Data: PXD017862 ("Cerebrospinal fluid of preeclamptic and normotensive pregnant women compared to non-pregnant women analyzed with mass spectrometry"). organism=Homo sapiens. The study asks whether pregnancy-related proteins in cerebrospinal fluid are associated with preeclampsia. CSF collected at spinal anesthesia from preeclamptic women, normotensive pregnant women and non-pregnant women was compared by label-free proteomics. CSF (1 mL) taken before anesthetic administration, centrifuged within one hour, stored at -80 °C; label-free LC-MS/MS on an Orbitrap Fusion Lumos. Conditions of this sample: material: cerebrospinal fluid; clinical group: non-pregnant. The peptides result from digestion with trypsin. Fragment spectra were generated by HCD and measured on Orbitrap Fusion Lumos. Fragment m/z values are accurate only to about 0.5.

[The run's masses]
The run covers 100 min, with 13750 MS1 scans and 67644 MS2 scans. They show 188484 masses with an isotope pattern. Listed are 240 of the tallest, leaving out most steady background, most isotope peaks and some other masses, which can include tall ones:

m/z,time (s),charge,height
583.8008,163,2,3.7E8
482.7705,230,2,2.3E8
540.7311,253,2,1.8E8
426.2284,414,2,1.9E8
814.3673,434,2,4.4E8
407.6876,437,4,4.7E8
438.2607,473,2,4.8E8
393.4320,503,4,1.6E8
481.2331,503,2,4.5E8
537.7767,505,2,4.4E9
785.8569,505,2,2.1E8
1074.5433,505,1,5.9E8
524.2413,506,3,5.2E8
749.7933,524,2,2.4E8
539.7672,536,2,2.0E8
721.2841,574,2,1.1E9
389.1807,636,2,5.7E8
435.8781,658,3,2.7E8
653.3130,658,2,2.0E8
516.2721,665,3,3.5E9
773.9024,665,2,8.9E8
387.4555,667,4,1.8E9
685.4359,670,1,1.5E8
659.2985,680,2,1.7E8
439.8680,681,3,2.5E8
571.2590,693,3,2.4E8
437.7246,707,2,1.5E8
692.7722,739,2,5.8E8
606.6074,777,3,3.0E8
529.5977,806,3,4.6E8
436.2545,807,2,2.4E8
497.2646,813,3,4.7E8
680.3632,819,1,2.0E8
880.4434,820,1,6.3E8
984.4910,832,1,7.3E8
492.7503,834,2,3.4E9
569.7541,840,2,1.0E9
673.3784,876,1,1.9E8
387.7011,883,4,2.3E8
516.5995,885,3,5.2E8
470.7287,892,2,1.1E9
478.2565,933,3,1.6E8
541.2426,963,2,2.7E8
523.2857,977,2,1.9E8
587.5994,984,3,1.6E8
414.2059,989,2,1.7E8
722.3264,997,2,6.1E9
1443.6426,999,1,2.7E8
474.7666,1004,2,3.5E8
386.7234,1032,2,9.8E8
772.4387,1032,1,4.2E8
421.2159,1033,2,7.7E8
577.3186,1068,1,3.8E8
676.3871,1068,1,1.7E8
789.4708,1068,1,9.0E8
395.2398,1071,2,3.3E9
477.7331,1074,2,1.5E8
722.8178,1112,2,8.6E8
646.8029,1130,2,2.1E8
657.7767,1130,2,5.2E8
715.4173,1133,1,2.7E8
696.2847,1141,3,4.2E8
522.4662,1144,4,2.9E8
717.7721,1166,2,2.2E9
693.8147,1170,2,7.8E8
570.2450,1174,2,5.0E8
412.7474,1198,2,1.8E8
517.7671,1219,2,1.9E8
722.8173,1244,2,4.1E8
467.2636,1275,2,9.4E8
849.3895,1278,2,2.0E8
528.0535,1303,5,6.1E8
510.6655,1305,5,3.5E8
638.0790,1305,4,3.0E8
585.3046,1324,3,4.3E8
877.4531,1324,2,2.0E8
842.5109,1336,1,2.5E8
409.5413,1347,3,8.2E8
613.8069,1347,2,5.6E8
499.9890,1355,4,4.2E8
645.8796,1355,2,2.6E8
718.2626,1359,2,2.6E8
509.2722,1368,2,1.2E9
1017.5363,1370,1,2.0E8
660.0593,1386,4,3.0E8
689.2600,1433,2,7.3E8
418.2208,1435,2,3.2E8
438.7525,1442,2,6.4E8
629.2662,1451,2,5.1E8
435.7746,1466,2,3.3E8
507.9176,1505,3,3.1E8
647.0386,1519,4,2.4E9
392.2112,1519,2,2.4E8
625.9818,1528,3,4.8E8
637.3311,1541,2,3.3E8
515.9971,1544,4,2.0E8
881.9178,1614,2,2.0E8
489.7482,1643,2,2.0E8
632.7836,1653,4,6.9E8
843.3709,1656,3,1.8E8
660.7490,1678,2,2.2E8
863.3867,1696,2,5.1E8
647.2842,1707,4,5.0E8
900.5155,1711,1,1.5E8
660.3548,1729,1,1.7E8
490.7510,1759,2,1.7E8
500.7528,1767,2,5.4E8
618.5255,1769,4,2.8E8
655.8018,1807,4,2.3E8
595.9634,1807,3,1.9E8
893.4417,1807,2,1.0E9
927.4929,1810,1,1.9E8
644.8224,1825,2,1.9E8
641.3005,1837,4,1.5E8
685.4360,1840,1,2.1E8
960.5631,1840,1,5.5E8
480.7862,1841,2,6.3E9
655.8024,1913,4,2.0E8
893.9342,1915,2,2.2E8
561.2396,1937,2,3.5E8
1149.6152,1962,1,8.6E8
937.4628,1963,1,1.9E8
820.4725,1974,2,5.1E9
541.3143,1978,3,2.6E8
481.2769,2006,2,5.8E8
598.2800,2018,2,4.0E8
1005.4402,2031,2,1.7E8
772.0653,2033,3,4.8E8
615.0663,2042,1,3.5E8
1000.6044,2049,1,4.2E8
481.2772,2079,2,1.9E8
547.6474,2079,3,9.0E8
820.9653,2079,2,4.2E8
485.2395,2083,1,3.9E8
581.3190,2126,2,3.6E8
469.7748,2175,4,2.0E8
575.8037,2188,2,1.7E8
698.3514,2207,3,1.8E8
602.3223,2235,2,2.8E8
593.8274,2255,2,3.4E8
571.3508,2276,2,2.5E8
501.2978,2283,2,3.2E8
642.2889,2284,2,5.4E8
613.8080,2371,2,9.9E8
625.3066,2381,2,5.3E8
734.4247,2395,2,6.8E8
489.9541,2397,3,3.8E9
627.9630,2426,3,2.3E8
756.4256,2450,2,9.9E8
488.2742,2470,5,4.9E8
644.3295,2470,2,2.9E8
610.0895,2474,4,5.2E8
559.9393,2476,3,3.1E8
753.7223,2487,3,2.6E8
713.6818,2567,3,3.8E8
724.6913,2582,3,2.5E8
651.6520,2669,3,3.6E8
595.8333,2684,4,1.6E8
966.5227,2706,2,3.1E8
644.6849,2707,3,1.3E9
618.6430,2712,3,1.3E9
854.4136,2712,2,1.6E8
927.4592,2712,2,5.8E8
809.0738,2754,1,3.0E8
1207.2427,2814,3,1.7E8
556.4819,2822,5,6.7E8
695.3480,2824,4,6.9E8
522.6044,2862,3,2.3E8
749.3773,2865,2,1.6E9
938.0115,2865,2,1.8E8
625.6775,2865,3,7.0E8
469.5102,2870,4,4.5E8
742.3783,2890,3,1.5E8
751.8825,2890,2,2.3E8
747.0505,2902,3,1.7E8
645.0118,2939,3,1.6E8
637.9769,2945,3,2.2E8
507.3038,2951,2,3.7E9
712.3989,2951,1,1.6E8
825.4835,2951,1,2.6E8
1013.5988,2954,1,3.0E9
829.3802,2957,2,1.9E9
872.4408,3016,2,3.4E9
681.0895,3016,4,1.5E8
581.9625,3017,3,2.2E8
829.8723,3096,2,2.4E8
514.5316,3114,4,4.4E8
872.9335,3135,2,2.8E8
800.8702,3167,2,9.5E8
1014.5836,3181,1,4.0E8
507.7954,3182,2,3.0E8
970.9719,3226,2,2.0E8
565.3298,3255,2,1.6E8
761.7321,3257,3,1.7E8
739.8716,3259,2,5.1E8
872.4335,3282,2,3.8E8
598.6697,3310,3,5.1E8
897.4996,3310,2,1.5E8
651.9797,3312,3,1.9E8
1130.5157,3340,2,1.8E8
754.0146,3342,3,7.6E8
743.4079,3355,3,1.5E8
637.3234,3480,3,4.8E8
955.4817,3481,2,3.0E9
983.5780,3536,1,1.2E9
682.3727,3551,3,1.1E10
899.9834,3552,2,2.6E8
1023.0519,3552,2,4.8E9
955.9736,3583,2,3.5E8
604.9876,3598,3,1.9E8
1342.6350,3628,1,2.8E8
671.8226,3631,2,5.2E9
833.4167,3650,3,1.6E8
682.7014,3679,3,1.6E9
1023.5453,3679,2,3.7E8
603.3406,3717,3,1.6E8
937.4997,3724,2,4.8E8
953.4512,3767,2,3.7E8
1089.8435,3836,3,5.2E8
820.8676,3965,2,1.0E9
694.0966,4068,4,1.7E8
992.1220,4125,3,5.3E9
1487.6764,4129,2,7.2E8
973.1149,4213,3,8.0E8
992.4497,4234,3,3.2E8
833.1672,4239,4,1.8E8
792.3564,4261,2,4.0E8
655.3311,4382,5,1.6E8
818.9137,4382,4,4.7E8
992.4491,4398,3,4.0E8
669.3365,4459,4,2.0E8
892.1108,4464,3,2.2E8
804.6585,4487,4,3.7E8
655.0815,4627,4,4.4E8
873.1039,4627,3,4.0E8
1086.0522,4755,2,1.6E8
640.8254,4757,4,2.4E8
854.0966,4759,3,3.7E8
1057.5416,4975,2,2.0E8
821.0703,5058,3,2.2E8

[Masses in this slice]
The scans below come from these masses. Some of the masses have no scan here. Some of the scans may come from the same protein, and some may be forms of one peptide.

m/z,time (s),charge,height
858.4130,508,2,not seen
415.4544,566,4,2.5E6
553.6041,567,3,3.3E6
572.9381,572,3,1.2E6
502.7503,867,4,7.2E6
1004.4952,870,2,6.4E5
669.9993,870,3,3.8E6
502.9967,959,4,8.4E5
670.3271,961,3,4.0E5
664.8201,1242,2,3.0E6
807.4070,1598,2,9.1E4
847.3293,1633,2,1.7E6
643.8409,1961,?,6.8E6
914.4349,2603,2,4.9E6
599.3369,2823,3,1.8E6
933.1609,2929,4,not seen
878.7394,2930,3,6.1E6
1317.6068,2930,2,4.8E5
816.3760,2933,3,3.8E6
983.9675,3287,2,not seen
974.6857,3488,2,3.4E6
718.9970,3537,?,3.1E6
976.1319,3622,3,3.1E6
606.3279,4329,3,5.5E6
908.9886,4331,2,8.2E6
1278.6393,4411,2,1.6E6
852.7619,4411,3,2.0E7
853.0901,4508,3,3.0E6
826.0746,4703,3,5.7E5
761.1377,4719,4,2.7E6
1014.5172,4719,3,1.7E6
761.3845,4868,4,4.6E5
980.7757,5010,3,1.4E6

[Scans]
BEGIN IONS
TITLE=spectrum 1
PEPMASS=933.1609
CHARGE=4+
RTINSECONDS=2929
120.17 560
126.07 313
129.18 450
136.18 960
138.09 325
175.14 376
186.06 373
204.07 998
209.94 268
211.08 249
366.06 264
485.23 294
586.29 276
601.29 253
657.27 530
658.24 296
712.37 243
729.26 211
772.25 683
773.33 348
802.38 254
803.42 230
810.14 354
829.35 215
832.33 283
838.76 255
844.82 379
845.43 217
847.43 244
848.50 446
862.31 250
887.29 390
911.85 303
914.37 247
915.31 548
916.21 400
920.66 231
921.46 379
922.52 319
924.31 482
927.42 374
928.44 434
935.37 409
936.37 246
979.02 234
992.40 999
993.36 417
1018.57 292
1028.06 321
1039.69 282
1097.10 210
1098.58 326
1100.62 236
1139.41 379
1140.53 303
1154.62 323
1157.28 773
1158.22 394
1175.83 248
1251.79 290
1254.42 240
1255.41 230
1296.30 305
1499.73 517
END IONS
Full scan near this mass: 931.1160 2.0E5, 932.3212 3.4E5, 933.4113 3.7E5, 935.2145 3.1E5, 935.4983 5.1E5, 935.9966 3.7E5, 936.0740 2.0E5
Top candidate: GPQGHQGPAGPP(ox)GP(ox)P(ox)GPPGPP(ox)GVSGGGYDFGYDGDFYR
Probability: 20%
Also possible: GPQGHQGPAGPP(ox)GPP(ox)GPP(ox)GP(ox)PGVSGGGYDFGYDGDFYR 5%; GPQGHQGPAGPP(ox)GP(ox)P(ox)GPP(ox)GPPGVSGGGYDFGYDGDFYR 5%
The peaks do not settle the modification site.
Protein: Collagen alpha-2(I) chain (COL1A2, P08123), if the peptide is right
Peak labels for the leading candidate: 175.14 y(1), 485.23 y(3), 657.27 y(5), 772.25 y(6), 935.37 y(7), 992.40 y(8), 1139.41 y(9), 1254.42 y(10), 1098.58 y(21)^2, 1175.83 y(23)^2, 887.29 b(10), 1154.62 b(13), 844.82 b(19)^2, 1028.06 b(23)^2, 1157.28 b(27)^2, 1296.30 b(29)^2, 802.38 a(9), 120.17 imm F, 136.18 imm Y, 658.24 y(5) M+1, 773.33 y(6) M+1, 936.37 y(7) M+1, 993.36 y(8) M+1, 1140.53 y(9) M+1, 1255.41 y(10) M+1

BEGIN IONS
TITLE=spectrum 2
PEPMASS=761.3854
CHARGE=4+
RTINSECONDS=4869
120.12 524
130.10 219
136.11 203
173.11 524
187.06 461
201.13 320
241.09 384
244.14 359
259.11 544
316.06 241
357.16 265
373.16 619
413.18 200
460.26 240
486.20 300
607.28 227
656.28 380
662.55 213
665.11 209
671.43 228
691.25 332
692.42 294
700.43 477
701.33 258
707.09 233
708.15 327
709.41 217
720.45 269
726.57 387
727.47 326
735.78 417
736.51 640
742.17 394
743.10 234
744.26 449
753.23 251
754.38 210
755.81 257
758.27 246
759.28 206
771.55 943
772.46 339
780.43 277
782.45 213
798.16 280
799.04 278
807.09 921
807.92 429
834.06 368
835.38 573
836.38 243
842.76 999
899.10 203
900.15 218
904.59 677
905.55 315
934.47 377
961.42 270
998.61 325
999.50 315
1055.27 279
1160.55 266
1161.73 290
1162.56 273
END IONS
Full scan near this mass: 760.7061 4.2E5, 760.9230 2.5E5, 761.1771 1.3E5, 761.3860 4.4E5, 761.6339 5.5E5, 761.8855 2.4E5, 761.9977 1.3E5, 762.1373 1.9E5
Top candidate: FRIEDGFSLKEQ(deam)LQDMGLVDLFSPEK
Probability: 20%
Also possible: FRIEDGFSLKEQLQ(deam)DMGLVDLFSPEK 10%
The peaks do not settle the modification site.
Protein: Antithrombin-III (SERPINC1, P01008), if the peptide is right
Peak labels for the leading candidate: 373.16 y(3), 187.06 y(3)^2, 460.26 y(4), 607.28 y(5), 720.45 y(6), 835.38 y(7), 934.47 y(8), 726.57 b(12)^2, 904.59 b(15)^2, 998.61 b(17)^2, 1055.27 b(18)^2, 130.10 y(1)-NH3, 120.12 imm F, 836.38 y(7) M+1

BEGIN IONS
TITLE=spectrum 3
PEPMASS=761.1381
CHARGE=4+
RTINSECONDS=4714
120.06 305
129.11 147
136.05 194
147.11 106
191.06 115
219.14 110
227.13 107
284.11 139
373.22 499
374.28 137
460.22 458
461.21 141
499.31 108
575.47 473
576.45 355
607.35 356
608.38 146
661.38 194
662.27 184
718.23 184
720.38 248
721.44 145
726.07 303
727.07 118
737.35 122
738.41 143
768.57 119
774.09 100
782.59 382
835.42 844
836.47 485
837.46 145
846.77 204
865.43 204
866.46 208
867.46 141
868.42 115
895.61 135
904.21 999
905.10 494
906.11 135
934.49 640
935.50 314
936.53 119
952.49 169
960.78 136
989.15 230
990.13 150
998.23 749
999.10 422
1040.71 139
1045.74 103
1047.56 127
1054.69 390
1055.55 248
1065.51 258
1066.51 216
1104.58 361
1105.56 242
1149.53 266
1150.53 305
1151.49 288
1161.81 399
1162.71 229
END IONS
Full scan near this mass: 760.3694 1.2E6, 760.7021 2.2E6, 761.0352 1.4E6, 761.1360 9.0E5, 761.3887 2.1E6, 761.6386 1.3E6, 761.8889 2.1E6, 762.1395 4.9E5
Top candidate: FRIEDGFSLKEQLQDMGLVDLFSPEK
Probability: 99%
Protein: Antithrombin-III (SERPINC1, P01008)
Peak labels: 147.11 y(1), 373.22 y(3), 460.22 y(4), 607.35 y(5), 720.38 y(6), 835.42 y(7), 934.49 y(8), 1047.56 y(9), 1104.58 y(10), 661.38 b(5), 718.23 b(6), 865.43 b(7), 952.49 b(8), 1065.51 b(9), 726.07 b(12)^2, 782.59 b(13)^2, 846.77 b(14)^2, 904.21 b(15)^2, 998.23 b(17)^2, 1054.69 b(18)^2, 1161.81 b(20)^2, 129.11 y(1)-H2O, 989.15 y(17)^2 or b(17)-H2O^2, 1045.74 y(18)^2 or b(18)-H2O^2, 120.06 imm F, 374.28 y(3) M+1, 461.21 y(4) M+1, 608.38 y(5) M+1, 721.44 y(6) M+1, 836.47 y(7) M+1, 935.50 y(8) M+1, 1066.51 b(9) M+1, 1105.56 y(10) M+1

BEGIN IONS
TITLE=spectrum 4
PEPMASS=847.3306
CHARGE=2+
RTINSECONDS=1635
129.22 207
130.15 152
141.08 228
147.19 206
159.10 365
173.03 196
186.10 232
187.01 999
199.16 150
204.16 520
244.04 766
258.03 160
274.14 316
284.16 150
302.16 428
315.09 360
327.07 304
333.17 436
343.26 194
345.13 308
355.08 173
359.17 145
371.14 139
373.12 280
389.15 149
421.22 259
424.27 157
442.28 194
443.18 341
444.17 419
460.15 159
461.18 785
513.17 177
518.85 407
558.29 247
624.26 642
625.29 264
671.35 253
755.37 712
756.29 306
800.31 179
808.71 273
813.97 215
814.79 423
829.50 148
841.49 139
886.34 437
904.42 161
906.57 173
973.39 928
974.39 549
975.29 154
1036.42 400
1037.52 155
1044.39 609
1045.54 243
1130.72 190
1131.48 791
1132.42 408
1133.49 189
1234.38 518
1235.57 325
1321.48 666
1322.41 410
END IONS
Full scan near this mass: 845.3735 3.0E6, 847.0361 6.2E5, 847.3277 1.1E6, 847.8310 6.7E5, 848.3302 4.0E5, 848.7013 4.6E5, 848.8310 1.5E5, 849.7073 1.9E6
Top candidate: ADGESCSASMMYQEGK
Probability: 99%
Protein: Antithrombin-III (SERPINC1, P01008)
Peak labels: 147.19 y(1), 204.16 y(2), 333.17 y(3), 461.18 y(4), 624.26 y(5), 755.37 y(6), 886.34 y(7), 973.39 y(8), 1044.39 y(9), 1131.48 y(10), 1234.38 y(11), 1321.48 y(12), 187.01 b(2), 244.04 b(3), 373.12 b(4), 460.15 b(5), 186.10 y(2)-H2O, 355.08 b(4)-H2O, 159.10 a(2), 345.13 a(4), 625.29 y(5) M+1, 756.29 y(6) M+1, 974.39 y(8) M+1, 1045.54 y(9) M+1, 1132.42 y(10) M+1, 1235.57 y(11) M+1, 1322.41 y(12) M+1

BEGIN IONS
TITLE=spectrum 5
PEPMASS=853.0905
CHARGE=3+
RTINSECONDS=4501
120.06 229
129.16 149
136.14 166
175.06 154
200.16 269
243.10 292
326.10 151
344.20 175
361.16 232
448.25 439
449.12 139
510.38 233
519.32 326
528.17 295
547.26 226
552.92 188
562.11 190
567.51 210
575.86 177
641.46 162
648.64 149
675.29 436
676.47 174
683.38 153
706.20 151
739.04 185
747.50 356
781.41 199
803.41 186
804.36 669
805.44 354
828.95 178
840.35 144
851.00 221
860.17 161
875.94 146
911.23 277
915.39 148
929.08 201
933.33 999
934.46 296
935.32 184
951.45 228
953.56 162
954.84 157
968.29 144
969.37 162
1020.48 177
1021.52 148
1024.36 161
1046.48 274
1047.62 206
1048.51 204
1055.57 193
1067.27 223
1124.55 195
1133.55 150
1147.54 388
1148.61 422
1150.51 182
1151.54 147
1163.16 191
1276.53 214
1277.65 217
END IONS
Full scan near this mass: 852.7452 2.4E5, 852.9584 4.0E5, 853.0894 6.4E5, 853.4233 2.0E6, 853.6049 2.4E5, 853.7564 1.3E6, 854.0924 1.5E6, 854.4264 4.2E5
Top candidate: QALNEHFQSILQ(deam)TLEEQVSGER
Probability: 85%
Also possible: QALNEHFQSILQTLEEQVSGER at M+1 5%
The 1 Da shift has two readings: isotope or deamidation.
Protein: Amyloid beta precursor like protein 1 (APLP1, P51693)
Peak labels for the leading candidate: 175.06 y(1), 361.16 y(3), 448.25 y(4), 547.26 y(5), 675.29 y(6), 804.36 y(7), 933.33 y(8), 1046.48 y(9), 1147.54 y(10), 1276.53 y(11), 200.16 b(2), 840.35 b(7), 968.29 b(8), 641.46 b(11)^2, 915.39 y(8)-H2O, 951.45 b(8)-NH3, 1150.51 b(10)-H2O, 747.50 b(13)-H2O^2, 528.17 b(9)^2 or a(5), 1055.57 b(18)^2 or b(9), 120.06 imm F, 449.12 y(4) M+1, 676.47 y(6) M+1, 805.44 y(7) M+1, 934.46 y(8) M+1, 1047.62 y(9) M+1, 1277.65 y(11) M+1

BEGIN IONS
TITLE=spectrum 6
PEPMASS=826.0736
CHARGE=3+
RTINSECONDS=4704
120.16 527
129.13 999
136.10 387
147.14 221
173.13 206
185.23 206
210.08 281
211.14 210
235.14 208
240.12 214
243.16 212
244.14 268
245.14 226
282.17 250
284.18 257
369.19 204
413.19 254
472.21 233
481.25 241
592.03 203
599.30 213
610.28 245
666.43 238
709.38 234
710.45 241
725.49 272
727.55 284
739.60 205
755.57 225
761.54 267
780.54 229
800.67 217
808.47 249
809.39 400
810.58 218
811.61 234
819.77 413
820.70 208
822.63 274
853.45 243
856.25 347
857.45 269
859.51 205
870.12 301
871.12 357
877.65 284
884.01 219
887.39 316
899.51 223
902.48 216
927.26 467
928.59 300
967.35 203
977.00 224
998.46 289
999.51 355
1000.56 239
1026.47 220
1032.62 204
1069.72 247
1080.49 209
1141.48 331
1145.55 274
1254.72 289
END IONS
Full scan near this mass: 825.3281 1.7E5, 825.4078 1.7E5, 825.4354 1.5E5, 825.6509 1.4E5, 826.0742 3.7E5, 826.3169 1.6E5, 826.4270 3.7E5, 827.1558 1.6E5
Top candidate: unknown

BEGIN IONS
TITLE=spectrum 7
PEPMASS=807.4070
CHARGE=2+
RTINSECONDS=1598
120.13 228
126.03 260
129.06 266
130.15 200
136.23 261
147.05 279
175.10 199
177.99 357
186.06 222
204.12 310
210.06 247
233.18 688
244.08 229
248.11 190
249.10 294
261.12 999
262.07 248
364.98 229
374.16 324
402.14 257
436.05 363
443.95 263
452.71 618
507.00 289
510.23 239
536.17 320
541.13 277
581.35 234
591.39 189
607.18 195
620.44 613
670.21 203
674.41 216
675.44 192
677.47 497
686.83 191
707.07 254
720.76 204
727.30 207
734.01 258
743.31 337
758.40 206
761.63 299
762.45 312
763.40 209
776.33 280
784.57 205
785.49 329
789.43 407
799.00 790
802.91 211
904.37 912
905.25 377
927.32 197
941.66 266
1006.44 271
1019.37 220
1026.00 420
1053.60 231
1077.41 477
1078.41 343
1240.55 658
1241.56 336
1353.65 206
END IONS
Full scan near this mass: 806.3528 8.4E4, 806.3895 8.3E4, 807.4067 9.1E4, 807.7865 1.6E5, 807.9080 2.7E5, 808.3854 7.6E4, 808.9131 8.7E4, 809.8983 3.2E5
Top candidate: FLIYAQ(deam)DKETQEK
Probability: 50%
Also possible: FLIYAQDKETQ(deam)EK 45%
The peaks do not settle the modification site.
Protein: Cadherin-2 (CDH2, P19022)
Peak labels for the leading candidate: 147.05 y(1), 762.45 y(6), 1006.44 y(8), 1077.41 y(9), 1240.55 y(10), 1353.65 y(11), 677.47 y(11)^2, 734.01 y(12)^2, 261.12 b(2), 374.16 b(3), 129.06 y(1)-H2O, 233.18 a(2), 136.23 imm Y, 1078.41 y(9) M+1, 1241.56 y(10) M+1

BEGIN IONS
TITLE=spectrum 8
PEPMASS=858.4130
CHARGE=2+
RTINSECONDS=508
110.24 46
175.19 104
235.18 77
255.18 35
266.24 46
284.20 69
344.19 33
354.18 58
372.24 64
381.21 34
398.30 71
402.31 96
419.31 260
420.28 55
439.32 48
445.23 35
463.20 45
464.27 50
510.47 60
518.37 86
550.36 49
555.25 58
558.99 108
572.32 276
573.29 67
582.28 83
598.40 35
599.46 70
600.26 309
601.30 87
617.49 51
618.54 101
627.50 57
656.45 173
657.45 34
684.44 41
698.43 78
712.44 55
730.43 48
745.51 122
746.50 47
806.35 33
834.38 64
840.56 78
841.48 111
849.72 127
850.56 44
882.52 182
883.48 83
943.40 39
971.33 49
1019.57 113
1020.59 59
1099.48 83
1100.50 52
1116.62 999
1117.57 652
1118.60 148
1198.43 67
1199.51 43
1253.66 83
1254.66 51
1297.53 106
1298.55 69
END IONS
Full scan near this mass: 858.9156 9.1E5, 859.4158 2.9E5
Top candidate: SGSC(cam)AHPHHQVVPFR
Probability: 99%
Protein: Amyloid beta precursor like protein 1 (APLP1, P51693)
Peak labels: 175.19 y(1), 419.31 y(3), 518.37 y(4), 617.49 y(5), 745.51 y(6), 882.52 y(7), 1019.57 y(8), 510.47 y(8)^2, 1116.62 y(9), 558.99 y(9)^2, 1253.66 y(10), 627.50 y(10)^2, 463.20 b(5), 600.26 b(6), 834.38 b(8), 971.33 b(9), 1099.48 b(10), 1198.43 b(11), 1297.53 b(12), 402.31 y(3)-NH3, 599.46 y(5)-H2O, 445.23 b(5)-H2O, 582.28 b(6)-H2O, 572.32 a(6), 943.40 a(9), 849.72 precursor-H2O^2, 110.24 imm H, 420.28 y(3) M+1, 601.30 b(6) M+1, 746.50 y(6) M+1, 883.48 y(7) M+1, 1020.59 y(8) M+1, 1100.50 b(10) M+1, 1117.57 y(9) M+1, 1199.51 b(11) M+1, 1254.66 y(10) M+1, 1298.55 b(12) M+1

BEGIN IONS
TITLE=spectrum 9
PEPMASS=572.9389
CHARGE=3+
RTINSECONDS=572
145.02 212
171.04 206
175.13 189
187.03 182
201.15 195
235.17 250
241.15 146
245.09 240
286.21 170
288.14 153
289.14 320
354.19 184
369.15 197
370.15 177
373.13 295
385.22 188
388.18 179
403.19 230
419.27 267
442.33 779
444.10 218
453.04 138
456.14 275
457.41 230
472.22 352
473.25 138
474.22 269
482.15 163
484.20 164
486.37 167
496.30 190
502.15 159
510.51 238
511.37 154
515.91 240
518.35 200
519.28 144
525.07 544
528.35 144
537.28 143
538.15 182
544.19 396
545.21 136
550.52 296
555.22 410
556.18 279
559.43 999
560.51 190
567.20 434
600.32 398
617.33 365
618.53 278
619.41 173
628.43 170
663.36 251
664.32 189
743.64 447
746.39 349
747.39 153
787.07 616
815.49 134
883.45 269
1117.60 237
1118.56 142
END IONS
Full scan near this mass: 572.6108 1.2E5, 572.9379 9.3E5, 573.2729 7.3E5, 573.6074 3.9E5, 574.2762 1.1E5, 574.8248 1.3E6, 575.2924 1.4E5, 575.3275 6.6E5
Compared with scan 8, this peptide measures about 0.98 Da heavier. Recurring here: that scan's y(1), y(3), y(4), y(5) and y(9)^2.
Top candidate: SGSC(cam)AHPHHQ(deam)VVPFR
Probability: 98%
Protein: Amyloid beta precursor like protein 1 (APLP1, P51693)
Peak labels: 175.13 y(1), 419.27 y(3), 518.35 y(4), 617.33 y(5), 746.39 y(6), 883.45 y(7), 442.33 y(7)^2, 1117.60 y(9), 559.43 y(9)^2, 663.36 y(11)^2, 743.64 y(12)^2, 787.07 y(13)^2, 525.07 y(13)^3, 815.49 y(14)^2, 544.19 y(14)^3, 145.02 b(2), 486.37 b(9)^2, 600.32 b(11)^2 or b(6), 567.20 precursor-H2O^3, 747.39 y(6) M+1, 1118.56 y(9) M+1

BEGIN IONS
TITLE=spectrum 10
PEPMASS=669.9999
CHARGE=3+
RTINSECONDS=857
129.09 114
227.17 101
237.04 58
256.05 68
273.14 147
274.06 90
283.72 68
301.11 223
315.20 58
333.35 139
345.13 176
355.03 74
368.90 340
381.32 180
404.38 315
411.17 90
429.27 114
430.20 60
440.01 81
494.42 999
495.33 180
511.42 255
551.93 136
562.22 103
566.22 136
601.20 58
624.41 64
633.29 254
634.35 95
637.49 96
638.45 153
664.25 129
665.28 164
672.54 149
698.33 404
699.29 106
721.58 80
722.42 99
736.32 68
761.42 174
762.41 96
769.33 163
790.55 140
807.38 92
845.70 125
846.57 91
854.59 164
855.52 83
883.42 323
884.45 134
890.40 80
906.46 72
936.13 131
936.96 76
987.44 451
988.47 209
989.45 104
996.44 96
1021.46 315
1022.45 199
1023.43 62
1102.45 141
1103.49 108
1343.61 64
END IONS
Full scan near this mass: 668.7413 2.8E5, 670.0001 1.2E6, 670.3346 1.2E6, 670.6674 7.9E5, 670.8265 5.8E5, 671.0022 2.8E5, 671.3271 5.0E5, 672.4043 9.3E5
Top candidate: HYQHVAAVDPEKAQQMR
Probability: 99%
Protein: Amyloid beta precursor like protein 1 (APLP1, P51693)
Peak labels: 562.22 y(4), 633.29 y(5), 761.42 y(6), 381.32 y(6)^2, 890.40 y(7), 987.44 y(8), 494.42 y(8)^2, 1102.45 y(9), 551.93 y(9)^2, 601.20 y(10)^2, 1343.61 y(12), 672.54 y(12)^2, 790.55 y(14)^2, 854.59 y(15)^2, 936.13 y(16)^2, 301.11 b(2), 429.27 b(3), 566.22 b(4), 283.72 b(4)^2, 665.28 b(5), 333.35 b(5)^2, 736.32 b(6), 368.90 b(6)^2, 807.38 b(7), 404.38 b(7)^2, 906.46 b(8), 1021.46 b(9), 511.42 b(9)^2, 411.17 b(3)-H2O, 273.14 a(2), 634.35 y(5) M+1, 762.41 y(6) M+1, 988.47 y(8) M+1, 1022.45 b(9) M+1, 1103.49 y(9) M+1

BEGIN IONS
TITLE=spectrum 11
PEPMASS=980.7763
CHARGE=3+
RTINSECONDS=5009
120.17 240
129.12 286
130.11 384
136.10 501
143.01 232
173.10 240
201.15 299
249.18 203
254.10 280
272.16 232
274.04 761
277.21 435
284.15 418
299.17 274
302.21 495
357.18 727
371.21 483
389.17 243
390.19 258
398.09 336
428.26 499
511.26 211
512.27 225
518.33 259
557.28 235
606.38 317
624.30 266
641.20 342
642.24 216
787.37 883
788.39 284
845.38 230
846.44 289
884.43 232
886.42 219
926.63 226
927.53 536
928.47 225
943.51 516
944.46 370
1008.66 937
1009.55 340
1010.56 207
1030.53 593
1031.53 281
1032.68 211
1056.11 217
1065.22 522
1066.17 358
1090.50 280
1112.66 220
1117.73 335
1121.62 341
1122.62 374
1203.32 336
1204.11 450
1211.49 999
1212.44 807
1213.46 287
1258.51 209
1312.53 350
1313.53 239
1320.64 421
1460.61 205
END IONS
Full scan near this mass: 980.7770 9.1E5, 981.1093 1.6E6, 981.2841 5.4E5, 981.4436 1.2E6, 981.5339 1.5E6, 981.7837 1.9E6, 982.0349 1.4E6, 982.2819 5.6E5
Top candidate: DWSFYLLYYTEFTPTEKDEYACR
Probability: 99%
Protein: Beta-2-microglobulin (B2M, P61769)
Peak labels: 512.27 y(4), 641.20 y(5), 884.43 y(7), 1211.49 y(10), 606.38 y(10)^2, 1312.53 y(11), 845.38 y(14)^2, 926.63 y(15)^2, 1008.66 y(16)^2, 1065.22 y(17)^2, 1121.62 y(18)^2, 1203.32 y(19)^2, 302.21 b(2), 389.17 b(3), 624.30 y(5)-NH3, 1056.11 y(17)-H2O^2, 1112.66 y(18)-H2O^2, 284.15 b(2)-H2O, 274.04 a(2), 120.17 imm F, 136.10 imm Y, 1212.44 y(10) M+1, 1313.53 y(11) M+1

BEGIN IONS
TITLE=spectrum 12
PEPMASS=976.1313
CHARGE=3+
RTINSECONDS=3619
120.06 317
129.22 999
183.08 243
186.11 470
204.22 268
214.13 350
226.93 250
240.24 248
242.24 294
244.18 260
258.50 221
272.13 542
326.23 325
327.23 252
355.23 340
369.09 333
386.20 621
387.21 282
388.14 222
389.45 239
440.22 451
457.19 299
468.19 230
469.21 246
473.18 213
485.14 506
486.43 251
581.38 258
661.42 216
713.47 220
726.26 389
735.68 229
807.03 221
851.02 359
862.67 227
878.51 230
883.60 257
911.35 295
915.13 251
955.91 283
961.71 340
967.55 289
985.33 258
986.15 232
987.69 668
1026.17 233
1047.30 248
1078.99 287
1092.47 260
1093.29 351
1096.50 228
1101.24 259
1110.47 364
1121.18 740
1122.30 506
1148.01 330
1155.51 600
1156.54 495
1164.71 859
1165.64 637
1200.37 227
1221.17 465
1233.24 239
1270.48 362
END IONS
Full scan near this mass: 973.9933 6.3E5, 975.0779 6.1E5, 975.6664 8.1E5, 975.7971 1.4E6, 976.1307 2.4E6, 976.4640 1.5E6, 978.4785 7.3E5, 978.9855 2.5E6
Top candidate: N(deam)GVNVISGPIFDYDYDGLHDTEDKIK at M+1
Probability: 85%
Protein: Autotaxin (ENPP2, Q13822)
Peak labels: 985.33 y(8), 1155.51 y(10), 1270.48 y(11), 987.69 y(16)^2, 1092.47 y(18)^2, 1121.18 y(19)^2, 1164.71 y(20)^2, 1221.17 y(21)^2, 272.13 b(3), 386.20 b(4), 485.14 b(5), 1148.01 b(21)^2, 369.09 b(4)-NH3, 468.19 b(5)-NH3, 244.18 a(3), 457.19 a(5), 120.06 imm F, 1156.54 y(10) M+1

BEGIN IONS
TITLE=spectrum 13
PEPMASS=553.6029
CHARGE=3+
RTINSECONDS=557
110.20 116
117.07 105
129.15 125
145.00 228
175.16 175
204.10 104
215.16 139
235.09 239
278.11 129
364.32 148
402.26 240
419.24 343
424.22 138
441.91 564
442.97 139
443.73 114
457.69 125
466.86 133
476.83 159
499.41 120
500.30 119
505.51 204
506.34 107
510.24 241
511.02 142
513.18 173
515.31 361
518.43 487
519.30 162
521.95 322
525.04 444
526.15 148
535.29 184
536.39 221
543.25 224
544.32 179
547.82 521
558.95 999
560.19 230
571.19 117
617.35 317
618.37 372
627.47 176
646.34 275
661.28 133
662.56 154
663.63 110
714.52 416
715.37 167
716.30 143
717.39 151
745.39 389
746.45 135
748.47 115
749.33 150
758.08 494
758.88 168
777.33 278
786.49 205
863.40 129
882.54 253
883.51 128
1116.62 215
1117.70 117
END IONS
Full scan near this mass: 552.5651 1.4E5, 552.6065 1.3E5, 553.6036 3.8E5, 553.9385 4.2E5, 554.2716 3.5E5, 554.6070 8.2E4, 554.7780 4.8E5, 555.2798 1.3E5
Compared with scan 8, the neutral mass is about 57.02 Da lighter. Recurring here: scan 8's y(4), y(5), y(6), y(7), y(8)^2, y(9), y(9)^2 and y(10)^2. Shifted by that mass: scan 8's b(6) to 543.25, b(8) to 777.33.
Top candidate: SGSCAHPHHQVVPFR
Probability: 99%
Protein: Amyloid beta precursor like protein 1 (APLP1, P51693)
Peak labels: 175.16 y(1), 419.24 y(3), 518.43 y(4), 617.35 y(5), 745.39 y(6), 882.54 y(7), 441.91 y(7)^2, 510.24 y(8)^2, 1116.62 y(9), 558.95 y(9)^2, 627.47 y(10)^2, 714.52 y(12)^2, 758.08 y(13)^2, 786.49 y(14)^2, 525.04 y(14)^3, 145.00 b(2), 543.25 b(6), 777.33 b(8), 457.69 b(9)^2, 521.95 b(10)^2, 571.19 b(11)^2, 402.26 y(3)-NH3, 117.07 a(2), 204.10 a(3), 547.82 precursor-H2O^3, 110.20 imm H, 519.30 y(4) M+1, 746.45 y(6) M+1, 883.51 y(7) M+1, 1117.70 y(9) M+1

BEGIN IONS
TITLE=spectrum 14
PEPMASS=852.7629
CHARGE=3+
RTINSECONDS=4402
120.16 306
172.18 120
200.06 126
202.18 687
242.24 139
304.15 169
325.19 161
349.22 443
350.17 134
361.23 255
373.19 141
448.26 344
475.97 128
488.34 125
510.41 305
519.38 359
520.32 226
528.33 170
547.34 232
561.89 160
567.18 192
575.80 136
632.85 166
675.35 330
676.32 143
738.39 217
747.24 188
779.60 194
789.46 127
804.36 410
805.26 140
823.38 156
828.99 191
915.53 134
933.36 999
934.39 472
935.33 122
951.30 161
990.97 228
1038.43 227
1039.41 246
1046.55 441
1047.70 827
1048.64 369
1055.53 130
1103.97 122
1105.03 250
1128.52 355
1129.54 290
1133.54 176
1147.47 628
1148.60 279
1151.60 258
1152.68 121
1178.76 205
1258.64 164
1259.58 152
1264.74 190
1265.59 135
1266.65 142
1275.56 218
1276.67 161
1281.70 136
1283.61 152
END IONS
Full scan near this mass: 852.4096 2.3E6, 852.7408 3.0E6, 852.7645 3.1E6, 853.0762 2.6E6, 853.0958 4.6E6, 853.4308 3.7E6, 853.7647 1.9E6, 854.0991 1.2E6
Compared with scan 5, the neutral mass is about 0.98 Da lighter. Recurring here: that scan's y(3), y(4), y(5), y(6), y(7), y(8), y(9) and y(10).
Top candidate: QALNEHFQSILQTLEEQVSGER
Probability: 99%
Protein: Amyloid beta precursor like protein 1 (APLP1, P51693)
Peak labels: 304.15 y(2), 361.23 y(3), 448.26 y(4), 547.34 y(5), 675.35 y(6), 804.36 y(7), 933.36 y(8), 1046.55 y(9), 1147.47 y(10), 1275.56 y(11), 200.06 b(2), 1055.53 b(9), 1281.70 b(11), 915.53 y(8)-H2O, 1258.64 y(11)-NH3, 823.38 b(7)-NH3, 1151.60 b(10)-NH3, 528.33 b(9)^2 or a(5), 120.16 imm F, 805.26 y(7) M+1, 934.39 y(8) M+1, 1148.60 y(10) M+1, 1152.68 b(10)-NH3 M+1, 1259.58 y(11)-NH3 M+1, 1276.67 y(11) M+1

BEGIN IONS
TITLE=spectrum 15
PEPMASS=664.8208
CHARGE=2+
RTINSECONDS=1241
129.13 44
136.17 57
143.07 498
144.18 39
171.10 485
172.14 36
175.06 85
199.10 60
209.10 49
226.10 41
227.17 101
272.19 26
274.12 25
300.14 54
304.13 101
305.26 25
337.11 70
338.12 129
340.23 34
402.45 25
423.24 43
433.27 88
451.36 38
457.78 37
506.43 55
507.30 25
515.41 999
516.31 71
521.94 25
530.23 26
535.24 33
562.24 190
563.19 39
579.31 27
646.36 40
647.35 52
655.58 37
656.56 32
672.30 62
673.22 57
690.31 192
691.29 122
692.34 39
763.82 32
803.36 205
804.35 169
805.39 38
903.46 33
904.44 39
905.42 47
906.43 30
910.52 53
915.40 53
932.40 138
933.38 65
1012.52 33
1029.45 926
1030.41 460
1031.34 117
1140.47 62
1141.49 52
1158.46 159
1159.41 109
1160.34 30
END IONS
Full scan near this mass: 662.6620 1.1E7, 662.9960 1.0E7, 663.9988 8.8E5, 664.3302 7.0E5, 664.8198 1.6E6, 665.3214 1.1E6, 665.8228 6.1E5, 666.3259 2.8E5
Top candidate: AVEPQLQ(deam)EEER
Probability: 45%
Also possible: AVEPQ(deam)LQEEER 45%
The peaks do not settle the modification site.
Protein: Phospholipid transfer protein (PLTP, P55058)
Peak labels for the leading candidate: 175.06 y(1), 304.13 y(2), 433.27 y(3), 562.24 y(4), 691.29 y(5), 804.35 y(6), 932.40 y(7), 1029.45 y(8), 515.41 y(8)^2, 1158.46 y(9), 171.10 b(2), 300.14 b(3), 915.40 y(7)-NH3, 1012.52 y(8)-NH3, 1140.47 y(9)-H2O, 143.07 a(2), 272.19 a(3), 563.19 y(4) M+1, 692.34 y(5) M+1, 805.39 y(6) M+1, 933.38 y(7) M+1, 1030.41 y(8) M+1, 1159.41 y(9) M+1

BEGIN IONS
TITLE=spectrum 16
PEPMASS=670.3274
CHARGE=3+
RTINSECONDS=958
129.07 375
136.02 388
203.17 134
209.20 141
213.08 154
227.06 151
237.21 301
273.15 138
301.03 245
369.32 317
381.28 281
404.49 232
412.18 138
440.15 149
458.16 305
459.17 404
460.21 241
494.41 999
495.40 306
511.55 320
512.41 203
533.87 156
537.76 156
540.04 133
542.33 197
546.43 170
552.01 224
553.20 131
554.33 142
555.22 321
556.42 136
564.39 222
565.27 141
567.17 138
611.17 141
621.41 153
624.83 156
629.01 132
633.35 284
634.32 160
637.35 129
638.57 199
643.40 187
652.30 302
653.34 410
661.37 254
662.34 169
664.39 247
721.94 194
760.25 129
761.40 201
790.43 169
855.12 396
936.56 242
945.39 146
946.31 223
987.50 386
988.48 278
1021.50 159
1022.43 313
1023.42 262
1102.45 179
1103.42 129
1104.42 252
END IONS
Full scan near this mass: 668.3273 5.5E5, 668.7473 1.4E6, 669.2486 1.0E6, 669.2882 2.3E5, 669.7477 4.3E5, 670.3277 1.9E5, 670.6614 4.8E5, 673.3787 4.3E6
Against scan 10, this peptide measures about 0.98 Da heavier. Recurring here: scan 10's b(9)^2, y(5), y(6), y(6)^2, y(8), y(8)^2, y(9) and y(16)^2.
Top candidate: HYQ(deam)HVAAVDPEKAQQMR
Probability: 98%
Protein: Amyloid beta precursor like protein 1 (APLP1, P51693)
Peak labels: 633.35 y(5), 761.40 y(6), 381.28 y(6)^2, 987.50 y(8), 494.41 y(8)^2, 1102.45 y(9), 721.94 y(13)^2, 855.12 y(15)^2, 936.56 y(16)^2, 301.03 b(2), 567.17 b(4), 369.32 b(6)^2, 1022.43 b(9), 511.55 b(9)^2, 412.18 b(3)-H2O, 273.15 a(2), 624.83 b(11)^2 or y(16)^3, 790.43 y(14)^2 or b(7)-H2O, 136.02 imm Y, 988.48 y(8) M+1, 1103.42 y(9) M+1

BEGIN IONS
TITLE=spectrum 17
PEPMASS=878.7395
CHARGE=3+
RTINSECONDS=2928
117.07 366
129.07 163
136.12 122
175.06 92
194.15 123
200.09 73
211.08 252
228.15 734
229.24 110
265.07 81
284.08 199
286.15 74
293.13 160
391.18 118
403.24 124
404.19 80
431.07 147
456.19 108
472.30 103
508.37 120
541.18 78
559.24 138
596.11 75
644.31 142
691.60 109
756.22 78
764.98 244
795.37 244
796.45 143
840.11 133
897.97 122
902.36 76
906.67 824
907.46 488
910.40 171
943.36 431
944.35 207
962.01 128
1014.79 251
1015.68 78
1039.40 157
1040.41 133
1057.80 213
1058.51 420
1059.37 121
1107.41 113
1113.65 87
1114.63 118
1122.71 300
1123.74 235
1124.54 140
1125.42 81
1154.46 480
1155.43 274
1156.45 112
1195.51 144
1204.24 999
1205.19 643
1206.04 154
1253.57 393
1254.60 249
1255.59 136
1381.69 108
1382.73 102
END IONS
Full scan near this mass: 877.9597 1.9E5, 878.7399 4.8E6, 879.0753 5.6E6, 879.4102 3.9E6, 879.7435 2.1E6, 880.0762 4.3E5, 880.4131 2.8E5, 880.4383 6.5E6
Top candidate: VQYESSEPADFKVDEDGMVYAVR
Probability: 99%
Protein: Cadherin-2 (CDH2, P19022)
Peak labels: 175.06 y(1), 508.37 y(4), 795.37 y(7), 910.40 y(8), 1039.40 y(9), 1154.46 y(10), 1253.57 y(11), 764.98 y(13)^2, 906.67 y(16)^2, 1057.80 y(19)^2, 1122.71 y(20)^2, 1204.24 y(21)^2, 228.15 b(2), 391.18 b(3), 962.01 y(17)-H2O^2, 1113.65 y(20)-H2O^2, 211.08 b(2)-NH3, 902.36 b(8)-H2O, 200.09 a(2), 691.60 y(12)^2 or b(12)^2, 1014.79 y(18)^2 or b(18)^2, 1381.69 y(12) or b(12), 136.12 imm Y, 796.45 y(7) M+1, 1040.41 y(9) M+1, 1155.43 y(10) M+1, 1254.60 y(11) M+1

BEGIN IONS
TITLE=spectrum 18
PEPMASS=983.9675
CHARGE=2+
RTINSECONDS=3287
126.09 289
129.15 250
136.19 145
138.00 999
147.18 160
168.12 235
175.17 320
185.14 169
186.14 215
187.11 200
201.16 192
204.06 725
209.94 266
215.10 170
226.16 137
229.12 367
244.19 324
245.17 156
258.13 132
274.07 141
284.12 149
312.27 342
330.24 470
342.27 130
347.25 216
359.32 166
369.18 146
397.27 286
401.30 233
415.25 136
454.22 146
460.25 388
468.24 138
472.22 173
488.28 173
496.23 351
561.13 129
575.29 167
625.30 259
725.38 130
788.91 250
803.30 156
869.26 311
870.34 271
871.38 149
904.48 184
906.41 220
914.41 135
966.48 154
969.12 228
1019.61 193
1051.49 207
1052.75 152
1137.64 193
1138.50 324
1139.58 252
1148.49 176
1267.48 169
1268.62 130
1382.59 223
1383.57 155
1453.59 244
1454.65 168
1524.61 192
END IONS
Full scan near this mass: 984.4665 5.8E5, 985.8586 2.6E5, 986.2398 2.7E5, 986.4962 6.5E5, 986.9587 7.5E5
Top candidate: IDTIAADESFTQ(deam)VDIGDR
Probability: 95%
Protein: Ephrin type-A receptor 4 (EPHA4, P54764)
Peak labels: 175.17 y(1), 347.25 y(3), 460.25 y(4), 575.29 y(5), 803.30 y(7), 904.48 y(8), 1051.49 y(9), 1138.50 y(10), 1267.48 y(11), 1382.59 y(12), 1453.59 y(13), 1524.61 y(14), 229.12 b(2), 330.24 b(3), 312.27 b(3)-H2O, 496.23 b(5)-H2O, 201.16 a(2), 415.25 a(4), 1139.58 y(10) M+1, 1268.62 y(11) M+1, 1383.57 y(12) M+1, 1454.65 y(13) M+1

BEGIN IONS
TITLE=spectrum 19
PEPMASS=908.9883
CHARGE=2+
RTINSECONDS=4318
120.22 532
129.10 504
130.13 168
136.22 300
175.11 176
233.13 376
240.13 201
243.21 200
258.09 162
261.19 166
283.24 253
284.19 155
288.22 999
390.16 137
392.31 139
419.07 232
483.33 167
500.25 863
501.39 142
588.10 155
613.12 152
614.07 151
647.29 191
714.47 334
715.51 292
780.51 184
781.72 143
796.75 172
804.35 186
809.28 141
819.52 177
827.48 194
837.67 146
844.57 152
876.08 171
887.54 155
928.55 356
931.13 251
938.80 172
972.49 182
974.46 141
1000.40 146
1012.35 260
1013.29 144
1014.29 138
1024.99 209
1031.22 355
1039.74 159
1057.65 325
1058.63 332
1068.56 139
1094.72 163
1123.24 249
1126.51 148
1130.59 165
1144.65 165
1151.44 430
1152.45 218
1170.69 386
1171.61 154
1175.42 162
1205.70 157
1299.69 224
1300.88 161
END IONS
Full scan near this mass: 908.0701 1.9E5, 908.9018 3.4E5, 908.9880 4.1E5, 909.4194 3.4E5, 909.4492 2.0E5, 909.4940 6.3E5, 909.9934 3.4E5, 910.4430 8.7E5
Top candidate: FLEQELETITIPDLR
Probability: 99%
Protein: Phospholipid transfer protein (PLTP, P55058)
Peak labels: 175.11 y(1), 288.22 y(2), 500.25 y(4), 714.47 y(6), 827.48 y(7), 928.55 y(8), 1057.65 y(9), 1170.69 y(10), 1299.69 y(11), 261.19 b(2), 390.16 b(3), 647.29 b(5), 483.33 y(4)-NH3, 243.21 b(2)-H2O, 972.49 b(8)-H2O, 233.13 a(2), 501.39 y(4) M+1, 1171.61 y(10) M+1, 1300.88 y(11) M+1

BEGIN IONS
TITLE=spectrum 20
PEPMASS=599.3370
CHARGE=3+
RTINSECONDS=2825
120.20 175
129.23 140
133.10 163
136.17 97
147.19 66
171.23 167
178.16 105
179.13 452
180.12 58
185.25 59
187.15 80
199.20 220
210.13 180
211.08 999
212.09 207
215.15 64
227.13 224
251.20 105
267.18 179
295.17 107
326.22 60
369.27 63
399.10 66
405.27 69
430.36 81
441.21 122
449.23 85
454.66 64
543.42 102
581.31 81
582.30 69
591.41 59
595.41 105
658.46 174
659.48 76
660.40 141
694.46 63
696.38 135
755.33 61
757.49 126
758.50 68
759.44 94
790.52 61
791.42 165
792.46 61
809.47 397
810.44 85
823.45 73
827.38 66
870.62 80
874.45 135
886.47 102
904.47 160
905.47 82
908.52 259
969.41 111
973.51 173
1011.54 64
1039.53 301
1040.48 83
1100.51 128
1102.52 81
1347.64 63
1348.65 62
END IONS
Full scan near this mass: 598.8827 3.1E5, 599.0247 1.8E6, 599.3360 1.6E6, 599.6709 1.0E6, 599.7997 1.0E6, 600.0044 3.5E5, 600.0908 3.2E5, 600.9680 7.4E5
Top candidate: VVLHPNYSQ(deam)VDIGLIK
Probability: 99%
Protein: Haptoglobin (HP, P00738)
Peak labels: 147.19 y(1), 187.15 y(3)^2, 430.36 y(4), 543.42 y(5), 658.46 y(6), 757.49 y(7), 886.47 y(8), 973.51 y(9), 1347.64 y(12), 199.20 b(2), 449.23 b(4), 660.40 b(6), 823.45 b(7), 1039.53 b(9), 790.52 y(14)-H2O^2, 171.23 a(2), 136.17 imm Y, 659.48 y(6) M+1, 758.50 y(7) M+1, 1040.48 b(9) M+1, 1348.65 y(12) M+1

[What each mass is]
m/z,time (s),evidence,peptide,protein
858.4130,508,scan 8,SGSC(cam)AHPHHQVVPFR,APLP1
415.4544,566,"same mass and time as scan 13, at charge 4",SGSCAHPHHQVVPFR,APLP1
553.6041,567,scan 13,SGSCAHPHHQVVPFR,APLP1
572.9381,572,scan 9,SGSC(cam)AHPHHQ(deam)VVPFR,APLP1
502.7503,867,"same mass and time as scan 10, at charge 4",HYQHVAAVDPEKAQQMR,APLP1
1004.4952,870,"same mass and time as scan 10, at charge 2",HYQHVAAVDPEKAQQMR,APLP1
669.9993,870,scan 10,HYQHVAAVDPEKAQQMR,APLP1
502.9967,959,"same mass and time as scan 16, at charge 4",HYQ(deam)HVAAVDPEKAQQMR,APLP1
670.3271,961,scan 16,HYQ(deam)HVAAVDPEKAQQMR,APLP1
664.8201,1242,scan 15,AVEPQLQ(deam)EEER (site uncertain),PLTP
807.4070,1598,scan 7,FLIYAQ(deam)DKETQEK (site uncertain),CDH2
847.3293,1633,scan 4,ADGESCSASMMYQEGK,SERPINC1
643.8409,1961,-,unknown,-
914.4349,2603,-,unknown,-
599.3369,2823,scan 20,VVLHPNYSQ(deam)VDIGLIK,HP
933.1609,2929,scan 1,GPQGHQGPAGPP(ox)GP(ox)P(ox)GPPGPP(ox)GVSGGGYDFGYDGDFYR (only a guess),"COL1A2, if the peptide is right"
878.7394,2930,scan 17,VQYESSEPADFKVDEDGMVYAVR,CDH2
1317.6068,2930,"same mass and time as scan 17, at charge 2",VQYESSEPADFKVDEDGMVYAVR,CDH2
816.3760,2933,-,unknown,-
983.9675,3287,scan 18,IDTIAADESFTQ(deam)VDIGDR,EPHA4
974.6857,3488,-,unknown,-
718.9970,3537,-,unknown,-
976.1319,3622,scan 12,N(deam)GVNVISGPIFDYDYDGLHDTEDKIK at M+1,ENPP2
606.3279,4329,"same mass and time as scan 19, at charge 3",FLEQELETITIPDLR,PLTP
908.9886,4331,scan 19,FLEQELETITIPDLR,PLTP
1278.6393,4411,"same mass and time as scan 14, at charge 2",QALNEHFQSILQTLEEQVSGER,APLP1
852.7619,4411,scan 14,QALNEHFQSILQTLEEQVSGER,APLP1
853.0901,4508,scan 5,QALNEHFQSILQ(deam)TLEEQVSGER,APLP1
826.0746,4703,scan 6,unknown,-
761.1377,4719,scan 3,FRIEDGFSLKEQLQDMGLVDLFSPEK,SERPINC1
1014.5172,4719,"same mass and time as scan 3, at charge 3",FRIEDGFSLKEQLQDMGLVDLFSPEK,SERPINC1
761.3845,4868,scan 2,FRIEDGFSLKEQ(deam)LQDMGLVDLFSPEK (only a guess),"SERPINC1, if the peptide is right"
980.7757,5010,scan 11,DWSFYLLYYTEFTPTEKDEYACR,B2M

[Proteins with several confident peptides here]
- Scans 3 and 4: 2 peptides of Antithrombin-III (SERPINC1, P01008). These scans cover residues 274-289 and 355-380 of its 464 residues. Scan 2 may belong here too.
- Scans 5, 8, 9, 10, 13, 14 and 16: 3 peptides of Amyloid beta precursor like protein 1 (APLP1, P51693). These scans cover residues 125-139, 348-369 and 430-446 of its 650 residues.
- Scans 7 and 17: 2 peptides of Cadherin-2 (CDH2, P19022). These scans cover residues 69-91 and 102-114 of its 906 residues.
- Scans 15 and 19: 2 peptides of Phospholipid transfer protein (PLTP, P55058). These scans cover residues 41-55 and 252-262 of its 493 residues.